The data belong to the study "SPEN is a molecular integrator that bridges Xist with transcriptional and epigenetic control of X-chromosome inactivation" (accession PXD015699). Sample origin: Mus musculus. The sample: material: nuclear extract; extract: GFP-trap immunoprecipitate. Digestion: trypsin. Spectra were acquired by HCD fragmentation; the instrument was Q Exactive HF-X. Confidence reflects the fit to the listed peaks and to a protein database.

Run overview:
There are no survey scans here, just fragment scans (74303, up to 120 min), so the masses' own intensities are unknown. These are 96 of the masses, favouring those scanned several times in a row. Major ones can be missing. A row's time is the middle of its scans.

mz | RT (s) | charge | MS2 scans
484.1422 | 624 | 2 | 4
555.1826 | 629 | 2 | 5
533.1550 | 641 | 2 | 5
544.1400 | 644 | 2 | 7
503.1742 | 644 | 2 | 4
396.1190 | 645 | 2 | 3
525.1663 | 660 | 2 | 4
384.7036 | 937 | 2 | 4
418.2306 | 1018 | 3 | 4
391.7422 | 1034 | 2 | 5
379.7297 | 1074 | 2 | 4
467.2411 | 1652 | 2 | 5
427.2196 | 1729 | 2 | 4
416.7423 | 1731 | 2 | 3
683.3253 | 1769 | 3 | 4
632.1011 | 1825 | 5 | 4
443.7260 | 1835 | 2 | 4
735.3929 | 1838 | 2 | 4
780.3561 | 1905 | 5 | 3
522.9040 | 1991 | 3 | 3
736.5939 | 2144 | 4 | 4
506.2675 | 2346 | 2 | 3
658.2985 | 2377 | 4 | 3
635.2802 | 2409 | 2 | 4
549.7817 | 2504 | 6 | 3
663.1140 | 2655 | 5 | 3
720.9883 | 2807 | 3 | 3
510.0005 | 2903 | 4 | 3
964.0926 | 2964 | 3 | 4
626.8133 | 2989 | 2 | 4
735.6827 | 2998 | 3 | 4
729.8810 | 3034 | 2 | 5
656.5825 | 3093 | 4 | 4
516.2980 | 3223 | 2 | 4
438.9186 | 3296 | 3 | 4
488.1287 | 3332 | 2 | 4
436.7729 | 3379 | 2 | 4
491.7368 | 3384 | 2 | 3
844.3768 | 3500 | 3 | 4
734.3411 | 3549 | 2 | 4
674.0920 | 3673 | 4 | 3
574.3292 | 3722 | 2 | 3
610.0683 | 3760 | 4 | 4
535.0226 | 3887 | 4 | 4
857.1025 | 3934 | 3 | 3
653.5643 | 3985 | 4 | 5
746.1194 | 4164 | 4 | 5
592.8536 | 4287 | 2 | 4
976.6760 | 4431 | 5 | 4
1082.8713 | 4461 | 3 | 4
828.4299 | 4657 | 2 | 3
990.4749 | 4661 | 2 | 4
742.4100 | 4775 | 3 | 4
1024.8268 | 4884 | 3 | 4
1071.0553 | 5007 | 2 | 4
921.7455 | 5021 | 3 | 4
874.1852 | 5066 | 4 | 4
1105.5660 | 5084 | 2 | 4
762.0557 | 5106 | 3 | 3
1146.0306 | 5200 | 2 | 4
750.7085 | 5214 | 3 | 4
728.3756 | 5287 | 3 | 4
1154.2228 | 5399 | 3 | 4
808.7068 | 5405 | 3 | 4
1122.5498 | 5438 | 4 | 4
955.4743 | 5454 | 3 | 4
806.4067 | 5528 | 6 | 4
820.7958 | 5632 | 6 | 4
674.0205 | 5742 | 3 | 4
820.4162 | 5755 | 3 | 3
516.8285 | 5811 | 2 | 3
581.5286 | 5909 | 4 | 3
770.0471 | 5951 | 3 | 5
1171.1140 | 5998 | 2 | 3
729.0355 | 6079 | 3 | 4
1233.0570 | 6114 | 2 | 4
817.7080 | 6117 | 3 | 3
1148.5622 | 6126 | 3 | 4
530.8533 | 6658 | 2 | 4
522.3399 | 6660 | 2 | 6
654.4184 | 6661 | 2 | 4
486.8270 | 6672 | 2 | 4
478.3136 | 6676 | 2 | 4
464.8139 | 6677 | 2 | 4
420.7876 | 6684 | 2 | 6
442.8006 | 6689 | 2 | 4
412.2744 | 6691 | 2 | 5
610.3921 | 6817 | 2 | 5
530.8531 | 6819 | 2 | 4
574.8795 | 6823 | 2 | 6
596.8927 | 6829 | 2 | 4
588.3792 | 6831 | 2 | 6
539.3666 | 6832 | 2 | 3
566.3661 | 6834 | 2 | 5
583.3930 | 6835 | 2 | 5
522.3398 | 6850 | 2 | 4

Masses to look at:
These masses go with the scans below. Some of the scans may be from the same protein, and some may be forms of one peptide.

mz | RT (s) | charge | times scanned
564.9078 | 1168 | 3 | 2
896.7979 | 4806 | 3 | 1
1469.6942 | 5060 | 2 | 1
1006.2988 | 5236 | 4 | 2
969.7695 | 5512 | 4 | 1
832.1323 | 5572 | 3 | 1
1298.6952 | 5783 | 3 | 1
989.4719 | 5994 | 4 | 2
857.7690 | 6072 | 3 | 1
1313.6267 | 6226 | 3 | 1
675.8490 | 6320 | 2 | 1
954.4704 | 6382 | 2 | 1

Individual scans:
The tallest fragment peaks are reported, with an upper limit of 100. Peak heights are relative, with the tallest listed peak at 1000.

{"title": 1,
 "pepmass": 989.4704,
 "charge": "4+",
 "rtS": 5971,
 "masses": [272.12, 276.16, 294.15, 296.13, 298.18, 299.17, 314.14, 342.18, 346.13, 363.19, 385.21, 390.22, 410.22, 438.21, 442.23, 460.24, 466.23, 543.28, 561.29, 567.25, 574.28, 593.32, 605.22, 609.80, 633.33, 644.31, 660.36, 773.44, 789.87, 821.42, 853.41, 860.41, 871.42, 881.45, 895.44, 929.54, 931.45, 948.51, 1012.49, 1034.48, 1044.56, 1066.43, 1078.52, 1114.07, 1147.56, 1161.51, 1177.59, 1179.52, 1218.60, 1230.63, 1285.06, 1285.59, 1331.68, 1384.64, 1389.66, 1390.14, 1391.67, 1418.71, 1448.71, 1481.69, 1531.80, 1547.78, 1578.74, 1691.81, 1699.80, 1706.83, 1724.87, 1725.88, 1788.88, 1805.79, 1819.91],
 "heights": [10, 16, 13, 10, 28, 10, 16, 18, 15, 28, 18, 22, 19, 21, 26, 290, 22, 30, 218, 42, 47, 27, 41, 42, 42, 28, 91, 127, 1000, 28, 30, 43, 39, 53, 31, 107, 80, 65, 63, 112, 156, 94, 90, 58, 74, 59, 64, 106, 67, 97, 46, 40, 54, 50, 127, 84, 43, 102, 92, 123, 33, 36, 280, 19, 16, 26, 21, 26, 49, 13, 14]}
Fragment ions:
y3 +GWK	390.22
y7	948.51
y12	1448.71
y24++	1389.66
b8	860.41
b9 +A	931.45
b10 +F	1078.52
b11 +V	1177.59
b15	1531.80
Peptide matches: {"IGYNPDTVAFVPISGWNGDNM(+15.99)LEPSANMPWFKGWK": "50%", "IGYNPDTVAFVPISGWNGDNMLEPSANM(+15.99)PWFKGWK": "10%"}
Localization is not certain.
Probable co-eluting peptide: ILGQEGDASYLASEISTWDGVIVTPSEK [z=3] - y2 276.16, y3 363.19, y4 460.24, y5 561.29, y6 660.36, y7 773.44, b9 871.42, y9 929.54, b10 1034.48, y10 1044.56, b11 1147.56, b12 1218.60, y11 1230.63, y12 1331.68, y13 1418.71

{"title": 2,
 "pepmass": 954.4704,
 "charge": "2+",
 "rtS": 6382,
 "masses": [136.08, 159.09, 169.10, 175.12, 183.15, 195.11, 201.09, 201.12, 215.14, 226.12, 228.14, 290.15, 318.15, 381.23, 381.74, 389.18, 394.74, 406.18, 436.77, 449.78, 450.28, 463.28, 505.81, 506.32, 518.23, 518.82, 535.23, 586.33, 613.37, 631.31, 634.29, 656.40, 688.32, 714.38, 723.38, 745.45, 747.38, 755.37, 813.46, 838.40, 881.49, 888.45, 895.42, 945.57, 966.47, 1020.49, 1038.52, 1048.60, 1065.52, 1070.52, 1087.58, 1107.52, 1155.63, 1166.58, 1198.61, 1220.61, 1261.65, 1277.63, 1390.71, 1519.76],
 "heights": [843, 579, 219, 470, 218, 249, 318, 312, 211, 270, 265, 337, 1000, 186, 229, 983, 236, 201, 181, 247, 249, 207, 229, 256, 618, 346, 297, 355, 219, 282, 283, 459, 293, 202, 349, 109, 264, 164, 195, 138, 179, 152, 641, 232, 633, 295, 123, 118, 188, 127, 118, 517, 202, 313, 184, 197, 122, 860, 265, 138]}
Fragment ions:
y1 +R	175.12
y3 +QC	406.18
y4 +E	535.23
y5 +V	634.29
y6 +L	747.38
y8 +SW	1020.49
y9 +S	1107.52
y10 +L	1220.61
y11 +G	1277.63
y12 +I	1390.71
y13 +E	1519.76
b3 +(+42.01)-AGF	318.15
b4 +A	389.18
b5 +E	518.23
b6 +I	631.31
b7 +G	688.32
b9 +LS	888.45
a3	290.15
AE internal	201.09
LS internal	201.12
imm W	159.09
Peptide matches: {"(+42.01)-AGFAEIGLSSWLVEQCR": "99%"}

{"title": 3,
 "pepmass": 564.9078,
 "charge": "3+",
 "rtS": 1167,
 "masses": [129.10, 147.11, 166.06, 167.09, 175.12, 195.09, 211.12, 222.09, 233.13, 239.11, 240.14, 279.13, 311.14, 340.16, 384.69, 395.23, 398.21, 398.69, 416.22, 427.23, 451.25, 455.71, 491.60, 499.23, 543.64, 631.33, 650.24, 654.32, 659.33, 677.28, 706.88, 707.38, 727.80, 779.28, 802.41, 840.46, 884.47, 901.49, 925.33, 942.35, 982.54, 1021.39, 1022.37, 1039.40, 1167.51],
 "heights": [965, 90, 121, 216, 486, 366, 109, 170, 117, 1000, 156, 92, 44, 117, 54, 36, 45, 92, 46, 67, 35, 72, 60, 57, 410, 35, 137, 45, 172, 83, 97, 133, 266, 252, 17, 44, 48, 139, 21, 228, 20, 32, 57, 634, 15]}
Fragment ions:
y1 +R	175.12
y6	650.24
y7 +E	779.28
y8 +Y	942.35
y9 +P	1039.40
y12++ +GEK	677.28
b2 +TH	239.11
b3 +T	340.16
b6 +GEK	654.32
y9-H2O	1021.39
y9-NH3	1022.37
a2	211.12
Peptide matches: {"THTGEKPYECPDCGR": "99%"}

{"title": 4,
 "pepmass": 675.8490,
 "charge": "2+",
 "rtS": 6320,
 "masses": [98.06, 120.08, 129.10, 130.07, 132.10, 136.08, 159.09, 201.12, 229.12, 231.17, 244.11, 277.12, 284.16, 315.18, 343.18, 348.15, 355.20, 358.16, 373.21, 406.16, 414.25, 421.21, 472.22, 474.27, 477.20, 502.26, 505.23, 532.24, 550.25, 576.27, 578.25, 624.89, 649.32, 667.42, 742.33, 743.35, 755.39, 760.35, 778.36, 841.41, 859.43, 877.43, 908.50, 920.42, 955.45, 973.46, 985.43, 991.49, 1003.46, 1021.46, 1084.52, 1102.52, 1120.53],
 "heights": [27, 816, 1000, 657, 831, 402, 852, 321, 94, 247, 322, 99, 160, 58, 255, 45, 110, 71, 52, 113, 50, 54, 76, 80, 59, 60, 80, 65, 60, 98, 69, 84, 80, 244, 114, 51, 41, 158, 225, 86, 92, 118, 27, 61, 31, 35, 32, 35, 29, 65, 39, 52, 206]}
Fragment ions:
y1 +I	132.10
y2 +V	231.17
y4 +WG	474.27
b2 +VT	201.12
b4 +TA	373.21
b6 +FE	649.32
b7 +E	778.36
b8 +V	877.43
b10 +WG	1120.53
b3-H2O	284.16
b4-H2O	355.20
b5-H2O	502.26
b7-H2O	760.35
b8-H2O	859.43
b10-H2O	1102.52
EV internal	229.12
WG internal	244.11
FE internal	277.12
VWG internal	343.18
AFE internal	348.15
EEV internal	358.16
TTAF internal	421.21
EVWG internal	472.22
AFEE internal	477.20
FEEV internal	505.23
imm F	120.08
imm W	159.09
Peptide matches: {"VTTAFEEVWGVI": "99%"}

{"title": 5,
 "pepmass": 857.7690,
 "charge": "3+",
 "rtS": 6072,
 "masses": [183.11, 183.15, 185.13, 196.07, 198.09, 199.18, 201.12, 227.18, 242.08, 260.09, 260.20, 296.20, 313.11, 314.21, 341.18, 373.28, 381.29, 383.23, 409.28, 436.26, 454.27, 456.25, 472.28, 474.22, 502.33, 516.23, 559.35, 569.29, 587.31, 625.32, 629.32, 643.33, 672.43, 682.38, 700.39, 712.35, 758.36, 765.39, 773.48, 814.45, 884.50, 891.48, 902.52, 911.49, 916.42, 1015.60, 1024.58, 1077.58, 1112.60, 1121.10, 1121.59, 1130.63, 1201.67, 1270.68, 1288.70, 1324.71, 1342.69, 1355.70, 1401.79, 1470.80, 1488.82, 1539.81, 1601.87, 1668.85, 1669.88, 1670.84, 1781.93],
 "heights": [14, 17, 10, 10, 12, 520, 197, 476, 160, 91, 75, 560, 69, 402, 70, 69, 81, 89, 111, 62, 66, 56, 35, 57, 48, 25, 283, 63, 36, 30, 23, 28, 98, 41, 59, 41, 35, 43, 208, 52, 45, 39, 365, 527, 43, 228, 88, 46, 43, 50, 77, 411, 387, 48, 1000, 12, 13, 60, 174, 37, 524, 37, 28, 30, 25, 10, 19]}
Fragment ions:
y7	814.45
y8 +P	911.49
y8++	456.25
y9 +L	1024.58
y12 +DCI	1355.70
y14 +AL	1539.81
y15 +E	1668.85
y16 +L	1781.93
y16++	891.48
y20++	1077.58
y21++ +S	1121.10
b3 +DGS	260.09
b3-H2O	242.08
b4-H2O	313.11
y21++ 13C	1121.59
Peptide matches: {"DGSASGTTLLEALDCILPPTRPTDK": "90%"}

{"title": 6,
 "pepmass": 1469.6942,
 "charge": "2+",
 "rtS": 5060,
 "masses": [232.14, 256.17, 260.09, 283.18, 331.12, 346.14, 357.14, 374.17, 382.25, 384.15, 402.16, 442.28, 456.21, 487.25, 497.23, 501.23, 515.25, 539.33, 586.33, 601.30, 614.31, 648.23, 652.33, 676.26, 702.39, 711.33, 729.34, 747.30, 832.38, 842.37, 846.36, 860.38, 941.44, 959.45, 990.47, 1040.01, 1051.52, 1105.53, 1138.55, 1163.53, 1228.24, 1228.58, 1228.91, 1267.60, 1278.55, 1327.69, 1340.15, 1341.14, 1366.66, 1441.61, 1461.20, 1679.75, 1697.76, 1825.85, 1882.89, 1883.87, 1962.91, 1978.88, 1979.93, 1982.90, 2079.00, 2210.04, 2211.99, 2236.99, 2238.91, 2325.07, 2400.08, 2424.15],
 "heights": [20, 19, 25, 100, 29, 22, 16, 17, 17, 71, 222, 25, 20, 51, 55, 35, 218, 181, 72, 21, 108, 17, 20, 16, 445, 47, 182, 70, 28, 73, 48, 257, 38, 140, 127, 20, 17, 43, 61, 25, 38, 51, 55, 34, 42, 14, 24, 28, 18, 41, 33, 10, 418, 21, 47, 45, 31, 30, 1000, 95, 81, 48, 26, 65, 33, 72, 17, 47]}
Fragment ions:
y2 +GR	232.14
y4 +PL	442.28
y5 +P	539.33
y6 +Y	702.39
y9 +FSD	1051.52
y10 +S	1138.55
y11 +E	1267.60
y12 +V	1366.66
y15 +PMC	1697.76
y16 +K	1825.85
y17 +G	1882.89
y18 +P	1979.93
y18++	990.47
y19 +V	2079.00
y19++	1040.01
y20 +M	2210.04
y20++	1105.53
y21 +D	2325.07
y22 +V	2424.15
y25++ +AAI	1340.15
b3 +SGD	260.09
b4 +A	331.12
b5 +A	402.16
b6 +I	515.25
b7 +V	614.31
b8 +D	729.34
b9 +M	860.38
b10 +V	959.45
b22	2236.99
y15-H2O	1679.75
y18-NH3	1962.91
b5-H2O	384.15
b6-H2O	497.23
b8-H2O	711.33
b9-H2O	842.37
b10-H2O	941.44
a5	374.17
a6	487.25
AAI internal	256.17
PGK internal	283.18
VDM internal	346.14
VPGK internal	382.25
Peptide matches: {"SGDAAIVDMVPGKPMCVESFSDYPPLGR": "99%"}

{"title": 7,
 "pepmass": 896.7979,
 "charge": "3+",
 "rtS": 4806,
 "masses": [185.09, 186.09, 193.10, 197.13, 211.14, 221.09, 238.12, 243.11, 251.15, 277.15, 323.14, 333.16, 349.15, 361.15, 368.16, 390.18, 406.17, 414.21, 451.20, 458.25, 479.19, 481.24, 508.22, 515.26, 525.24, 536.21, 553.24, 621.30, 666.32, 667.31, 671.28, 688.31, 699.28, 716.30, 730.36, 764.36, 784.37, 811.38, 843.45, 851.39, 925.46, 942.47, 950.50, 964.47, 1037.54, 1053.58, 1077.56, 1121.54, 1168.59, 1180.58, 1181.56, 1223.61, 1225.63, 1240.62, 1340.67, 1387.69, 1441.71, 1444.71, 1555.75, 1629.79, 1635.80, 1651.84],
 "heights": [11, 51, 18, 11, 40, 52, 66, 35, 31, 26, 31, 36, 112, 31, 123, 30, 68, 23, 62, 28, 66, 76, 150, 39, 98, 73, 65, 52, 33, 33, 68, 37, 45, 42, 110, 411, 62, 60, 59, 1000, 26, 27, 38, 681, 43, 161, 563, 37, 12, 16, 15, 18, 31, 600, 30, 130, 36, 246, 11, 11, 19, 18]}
Fragment ions:
y3 +PWR	458.25
y6 +GQS	730.36
y7 +L	843.45
y9 +PL	1053.58
y11 +GD	1225.63
y12 +D	1340.67
y13 +T	1441.71
y15 +PI	1651.84
b2 +LH	251.15
b3 +Y	414.21
b4 +T	515.26
b8	950.50
b9 +S	1037.54
b15	1635.80
y17-NH3++	925.46
Peptide matches: {"LHYTPPLQSPITDGDPLLGQSPWR": "90%"}

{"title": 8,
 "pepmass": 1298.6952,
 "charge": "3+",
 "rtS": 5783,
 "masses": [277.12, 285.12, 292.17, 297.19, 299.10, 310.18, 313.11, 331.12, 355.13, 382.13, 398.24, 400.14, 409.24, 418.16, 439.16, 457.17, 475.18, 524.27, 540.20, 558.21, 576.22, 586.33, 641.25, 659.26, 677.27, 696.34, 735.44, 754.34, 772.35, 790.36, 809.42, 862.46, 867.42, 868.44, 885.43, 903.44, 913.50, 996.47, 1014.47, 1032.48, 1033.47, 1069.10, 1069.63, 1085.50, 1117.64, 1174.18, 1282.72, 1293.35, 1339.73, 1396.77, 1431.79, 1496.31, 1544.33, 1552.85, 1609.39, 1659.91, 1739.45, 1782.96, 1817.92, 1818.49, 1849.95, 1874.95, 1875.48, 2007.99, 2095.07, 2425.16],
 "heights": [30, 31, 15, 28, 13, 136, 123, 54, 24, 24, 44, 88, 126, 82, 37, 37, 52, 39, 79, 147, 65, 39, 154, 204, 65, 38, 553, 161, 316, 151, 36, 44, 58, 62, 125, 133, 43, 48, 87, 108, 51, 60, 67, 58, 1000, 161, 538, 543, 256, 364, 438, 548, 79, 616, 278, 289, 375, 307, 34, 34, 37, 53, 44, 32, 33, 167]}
Fragment ions:
y2 +YK	310.18
y3 +V	409.24
y4 +D	524.27
y7 +PLQ	862.46
y12++	735.44
y18++	1069.10
y19++ +P	1117.64
y20++ +L	1174.18
y23++ +DCI	1339.73
y25++ +AL	1431.79
y26++ +E	1496.31
y27++ +L	1552.85
y28++ +L	1609.39
y29++ +T	1659.91
b4	331.12
b5 +S	418.16
b6 +G	475.18
b7 +T	576.22
b8 +T	677.27
b9 +L	790.36
b10 +L	903.44
b11 +E	1032.48
b24	2425.16
y2-H2O	292.17
y27-NH3++	1544.33
b4-H2O	313.11
b5-H2O	400.14
b6-H2O	457.17
b7-H2O	558.21
b8-H2O	659.26
b9-H2O	772.35
b10-H2O	885.43
b11-H2O	1014.47
b12-H2O	1085.50
b21-NH3	2095.07
Peptide matches: {"DGSASGTTLLEALDCILPPTRPTDKPLRLPLQDVYK": "90%"}

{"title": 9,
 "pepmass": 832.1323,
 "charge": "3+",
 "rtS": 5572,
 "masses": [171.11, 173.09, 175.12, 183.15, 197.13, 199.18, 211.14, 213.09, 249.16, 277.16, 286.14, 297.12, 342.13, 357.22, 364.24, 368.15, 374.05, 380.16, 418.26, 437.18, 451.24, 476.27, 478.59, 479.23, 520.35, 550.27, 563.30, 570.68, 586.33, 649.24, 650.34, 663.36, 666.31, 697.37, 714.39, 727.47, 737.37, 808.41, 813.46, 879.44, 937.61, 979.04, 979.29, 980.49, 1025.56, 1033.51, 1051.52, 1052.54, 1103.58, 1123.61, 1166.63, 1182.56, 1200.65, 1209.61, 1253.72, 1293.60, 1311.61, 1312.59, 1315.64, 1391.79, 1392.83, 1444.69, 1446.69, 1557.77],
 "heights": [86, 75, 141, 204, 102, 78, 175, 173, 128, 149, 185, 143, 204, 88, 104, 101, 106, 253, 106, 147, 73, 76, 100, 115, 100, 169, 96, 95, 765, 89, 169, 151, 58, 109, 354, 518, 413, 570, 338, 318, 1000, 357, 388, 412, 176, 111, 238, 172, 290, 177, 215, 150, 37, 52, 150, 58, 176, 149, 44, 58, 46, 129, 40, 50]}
Fragment ions:
y4	418.26
y7 +PLV	727.47
y7++	364.24
y9 +PL	937.61
y13	1391.79
b2 +VA	171.11
b3 +D	286.14
b10	1103.58
b12 +PD	1315.64
b13 +E	1444.69
b14 +I	1557.77
PDE internal	342.13
KDL internal	357.22
PLPLV internal	520.35
Peptide matches: {"VADVSQFKDLPDEIPLPLVIGTK": "90%"}

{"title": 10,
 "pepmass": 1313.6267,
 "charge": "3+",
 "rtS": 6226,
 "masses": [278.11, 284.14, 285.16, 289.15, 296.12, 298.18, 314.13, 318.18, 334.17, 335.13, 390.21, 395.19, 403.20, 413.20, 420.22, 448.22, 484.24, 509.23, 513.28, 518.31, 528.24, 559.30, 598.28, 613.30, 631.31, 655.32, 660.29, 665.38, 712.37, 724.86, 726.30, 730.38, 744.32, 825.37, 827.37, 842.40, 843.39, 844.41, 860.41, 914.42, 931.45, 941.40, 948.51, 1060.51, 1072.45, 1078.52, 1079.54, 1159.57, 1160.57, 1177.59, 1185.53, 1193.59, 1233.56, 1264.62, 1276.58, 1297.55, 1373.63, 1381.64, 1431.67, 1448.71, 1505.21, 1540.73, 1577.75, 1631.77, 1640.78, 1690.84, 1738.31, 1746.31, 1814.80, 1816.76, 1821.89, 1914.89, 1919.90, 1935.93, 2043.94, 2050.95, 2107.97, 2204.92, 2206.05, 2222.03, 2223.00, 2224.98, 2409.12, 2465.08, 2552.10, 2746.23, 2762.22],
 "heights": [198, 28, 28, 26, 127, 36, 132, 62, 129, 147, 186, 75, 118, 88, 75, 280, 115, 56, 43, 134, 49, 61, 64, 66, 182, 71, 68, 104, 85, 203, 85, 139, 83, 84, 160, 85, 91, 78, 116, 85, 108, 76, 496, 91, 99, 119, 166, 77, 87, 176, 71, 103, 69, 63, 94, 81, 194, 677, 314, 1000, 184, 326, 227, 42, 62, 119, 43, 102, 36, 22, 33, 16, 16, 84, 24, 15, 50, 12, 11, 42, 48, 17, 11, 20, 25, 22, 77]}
Fragment ions:
y3 +GWK	390.21
y4 +K	518.31
y5 +F	665.38
y7 +PW	948.51
y8 +M	1079.54
y9 +N	1193.59
y10 +A	1264.62
y12 +PS	1448.71
y12++	724.86
y13 +E	1577.75
y14 +L	1690.84
y15 +M	1821.89
y16 +N	1935.93
y17 +D	2050.95
y18 +G	2107.97
y19 +N	2222.03
y21 +GW	2465.08
y22++ +S	1276.58
y24++ +PI	1381.64
y31++	1746.31
b3 +IGY	334.17
b4 +N	448.22
b6 +PD	660.29
b8 +TV	860.41
b9 +A	931.45
b10 +F	1078.52
b11 +V	1177.59
y12-NH3	1431.67
y29-NH3++	1631.77
b5-NH3	528.24
b7-NH3	744.32
b8-H2O	842.40
b8-NH3	843.39
b9-NH3	914.42
b10-H2O	1060.51
b11-H2O	1159.57
b11-NH3	1160.57
a4	420.22
YN internal	278.11
PW internal	284.14
PDT-H2O internal	296.12
PIS internal	298.18
PDT internal	314.13
VAF internal	318.18
GYN internal	335.13
PDTV internal	413.20
PDTVA internal	484.24
PWFK internal	559.30
PDTVAF internal	631.31
PISGWN internal	655.32
Peptide matches: {"IGYNPDTVAFVPISGWNGDNMLEPSANMPWFKGWK": "99%"}

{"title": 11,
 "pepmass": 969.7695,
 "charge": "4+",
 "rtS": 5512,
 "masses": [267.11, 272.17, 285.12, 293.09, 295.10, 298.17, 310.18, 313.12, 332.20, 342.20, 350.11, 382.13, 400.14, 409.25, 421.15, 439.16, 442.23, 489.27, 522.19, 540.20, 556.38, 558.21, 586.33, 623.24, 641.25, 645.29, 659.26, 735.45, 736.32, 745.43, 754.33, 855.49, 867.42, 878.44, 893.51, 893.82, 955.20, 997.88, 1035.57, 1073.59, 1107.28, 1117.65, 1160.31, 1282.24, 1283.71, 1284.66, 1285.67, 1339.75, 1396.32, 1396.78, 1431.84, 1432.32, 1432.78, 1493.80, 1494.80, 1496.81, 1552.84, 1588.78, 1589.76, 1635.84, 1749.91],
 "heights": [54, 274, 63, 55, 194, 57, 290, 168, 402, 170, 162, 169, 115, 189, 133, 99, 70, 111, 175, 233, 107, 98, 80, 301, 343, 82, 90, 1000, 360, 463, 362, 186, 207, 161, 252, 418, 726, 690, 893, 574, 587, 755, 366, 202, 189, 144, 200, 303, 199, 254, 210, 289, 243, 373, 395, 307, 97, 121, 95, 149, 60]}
Fragment ions:
y2 +YK	310.18
y3 +V	409.25
y12++	735.45
y19++	1117.65
y19+++	745.43
y22++ +CIL	1282.24
y23++ +D	1339.75
y23+++	893.51
y26+++ +EAL	997.88
y27++ +L	1552.84
y27+++	1035.57
b4	313.12
b5 +S	400.14
b7 +GT	558.21
b8 +T	659.26
b4-H2O	295.10
b5-H2O	382.13
b6-H2O	439.16
b7-H2O	540.20
b8-H2O	641.25
b9-H2O	754.33
b10-H2O	867.42
a4	285.12
PTDK internal	442.23
Peptide matches: {"D(-18.01)GSASGTTLLEALDCILPPTRPTDKPLRLPLQDVYK": "15%", "DGS(-18.01)ASGTTLLEALDCILPPTRPTDKPLRLPLQDVYK": "15%"}
Localization is not certain.

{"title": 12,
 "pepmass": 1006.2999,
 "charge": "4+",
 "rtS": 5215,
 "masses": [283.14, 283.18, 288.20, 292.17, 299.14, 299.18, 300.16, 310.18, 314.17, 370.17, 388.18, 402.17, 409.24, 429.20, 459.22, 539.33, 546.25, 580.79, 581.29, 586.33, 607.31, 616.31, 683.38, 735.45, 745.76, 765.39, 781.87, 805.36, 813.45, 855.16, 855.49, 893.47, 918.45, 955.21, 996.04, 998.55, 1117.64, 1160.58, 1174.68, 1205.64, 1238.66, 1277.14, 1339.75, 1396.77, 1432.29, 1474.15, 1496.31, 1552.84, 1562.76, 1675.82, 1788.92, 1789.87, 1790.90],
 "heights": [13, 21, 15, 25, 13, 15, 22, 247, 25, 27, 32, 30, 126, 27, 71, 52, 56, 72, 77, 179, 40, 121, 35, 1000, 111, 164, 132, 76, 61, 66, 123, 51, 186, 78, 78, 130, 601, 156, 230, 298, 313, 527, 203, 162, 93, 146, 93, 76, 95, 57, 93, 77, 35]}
Against scan 8, the neutral mass is about 128.11 Da heavier. Recurring here: scan 8's y2, y3, y12++, y19++, y23++, y26++ and y27++. Shifted by that mass: that scan's b8 to 805.36 (b9 here), b9 to 918.45 (b10 here), b11 to 1160.58 (b12 here).
Fragment ions:
y2 +YK	310.18
y3 +V	409.24
y12++	735.45
y19++	1117.64
y22+++ +CIL	855.16
y23++ +D	1339.75
y26++ +EAL	1496.31
y27++ +L	1552.84
b4	388.18
b5 +A	459.22
b6 +S	546.25
b9 +GTT	805.36
b10 +L	918.45
b12 +LE	1160.58
b12++	580.79
b13++ +A	616.31
b16 +LDC	1562.76
b16++	781.87
b17 +I	1675.82
b18 +L	1788.92
b25++	1277.14
y2-H2O	292.17
b3-H2O	283.14
b4-H2O	370.17
b13-H2O++	607.31
ALD internal	300.16
LEA internal	314.17
EALD internal	429.20
b12++ 13C	581.29
y22+++ 13C	855.49
Peptide matches: {"KDGSASGTTLLEALDCILPPTRPTDKPLRLPLQDVYK": "90%"}

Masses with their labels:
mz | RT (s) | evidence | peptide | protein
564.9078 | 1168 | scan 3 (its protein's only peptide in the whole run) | THTGEKPYECPDCGR | Zfp819 (rests on one peptide)
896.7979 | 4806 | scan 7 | LHYTPPLQSPITDGDPLLGQSPWR | Lin9
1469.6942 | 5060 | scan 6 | SGDAAIVDMVPGKPMCVESFSDYPPLGR | Eef1a1
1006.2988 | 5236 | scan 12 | KDGSASGTTLLEALDCILPPTRPTDKPLRLPLQDVYK | Eef1a1
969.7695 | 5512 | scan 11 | D(-18.01)GSASGTTLLEALDCILPPTRPTDKPLRLPLQDVYK (only a guess) | Eef1a1, if the peptide is right
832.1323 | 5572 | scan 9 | VADVSQFKDLPDEIPLPLVIGTK | Lin9
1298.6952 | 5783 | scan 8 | DGSASGTTLLEALDCILPPTRPTDKPLRLPLQDVYK | Eef1a1
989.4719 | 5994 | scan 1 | IGYNPDTVAFVPISGWNGDNM(+15.99)LEPSANMPWFKGWK (uncertain) | Eef1a1, if the peptide is right
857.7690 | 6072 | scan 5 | DGSASGTTLLEALDCILPPTRPTDK | Eef1a1
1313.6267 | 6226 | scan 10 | IGYNPDTVAFVPISGWNGDNMLEPSANMPWFKGWK | Eef1a1
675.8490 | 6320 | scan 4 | VTTAFEEVWGVI | Emg1
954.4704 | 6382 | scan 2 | (+42.01)-AGFAEIGLSSWLVEQCR | Ddx49

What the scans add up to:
- Scans 5, 6, 8, 10 and 12: 5 peptides of Elongation factor 1-alpha 1 (Eef1a1, P10126). These scans cover residues 181-215, 219-255 and 396-423 of its 462 residues. Scans 1 and 11 may belong here too.
- Scans 7 and 9: 2 peptides of Protein lin-9 homolog (Lin9, Q8C735). These scans cover residues 203-225 and 301-324 of its 542 residues.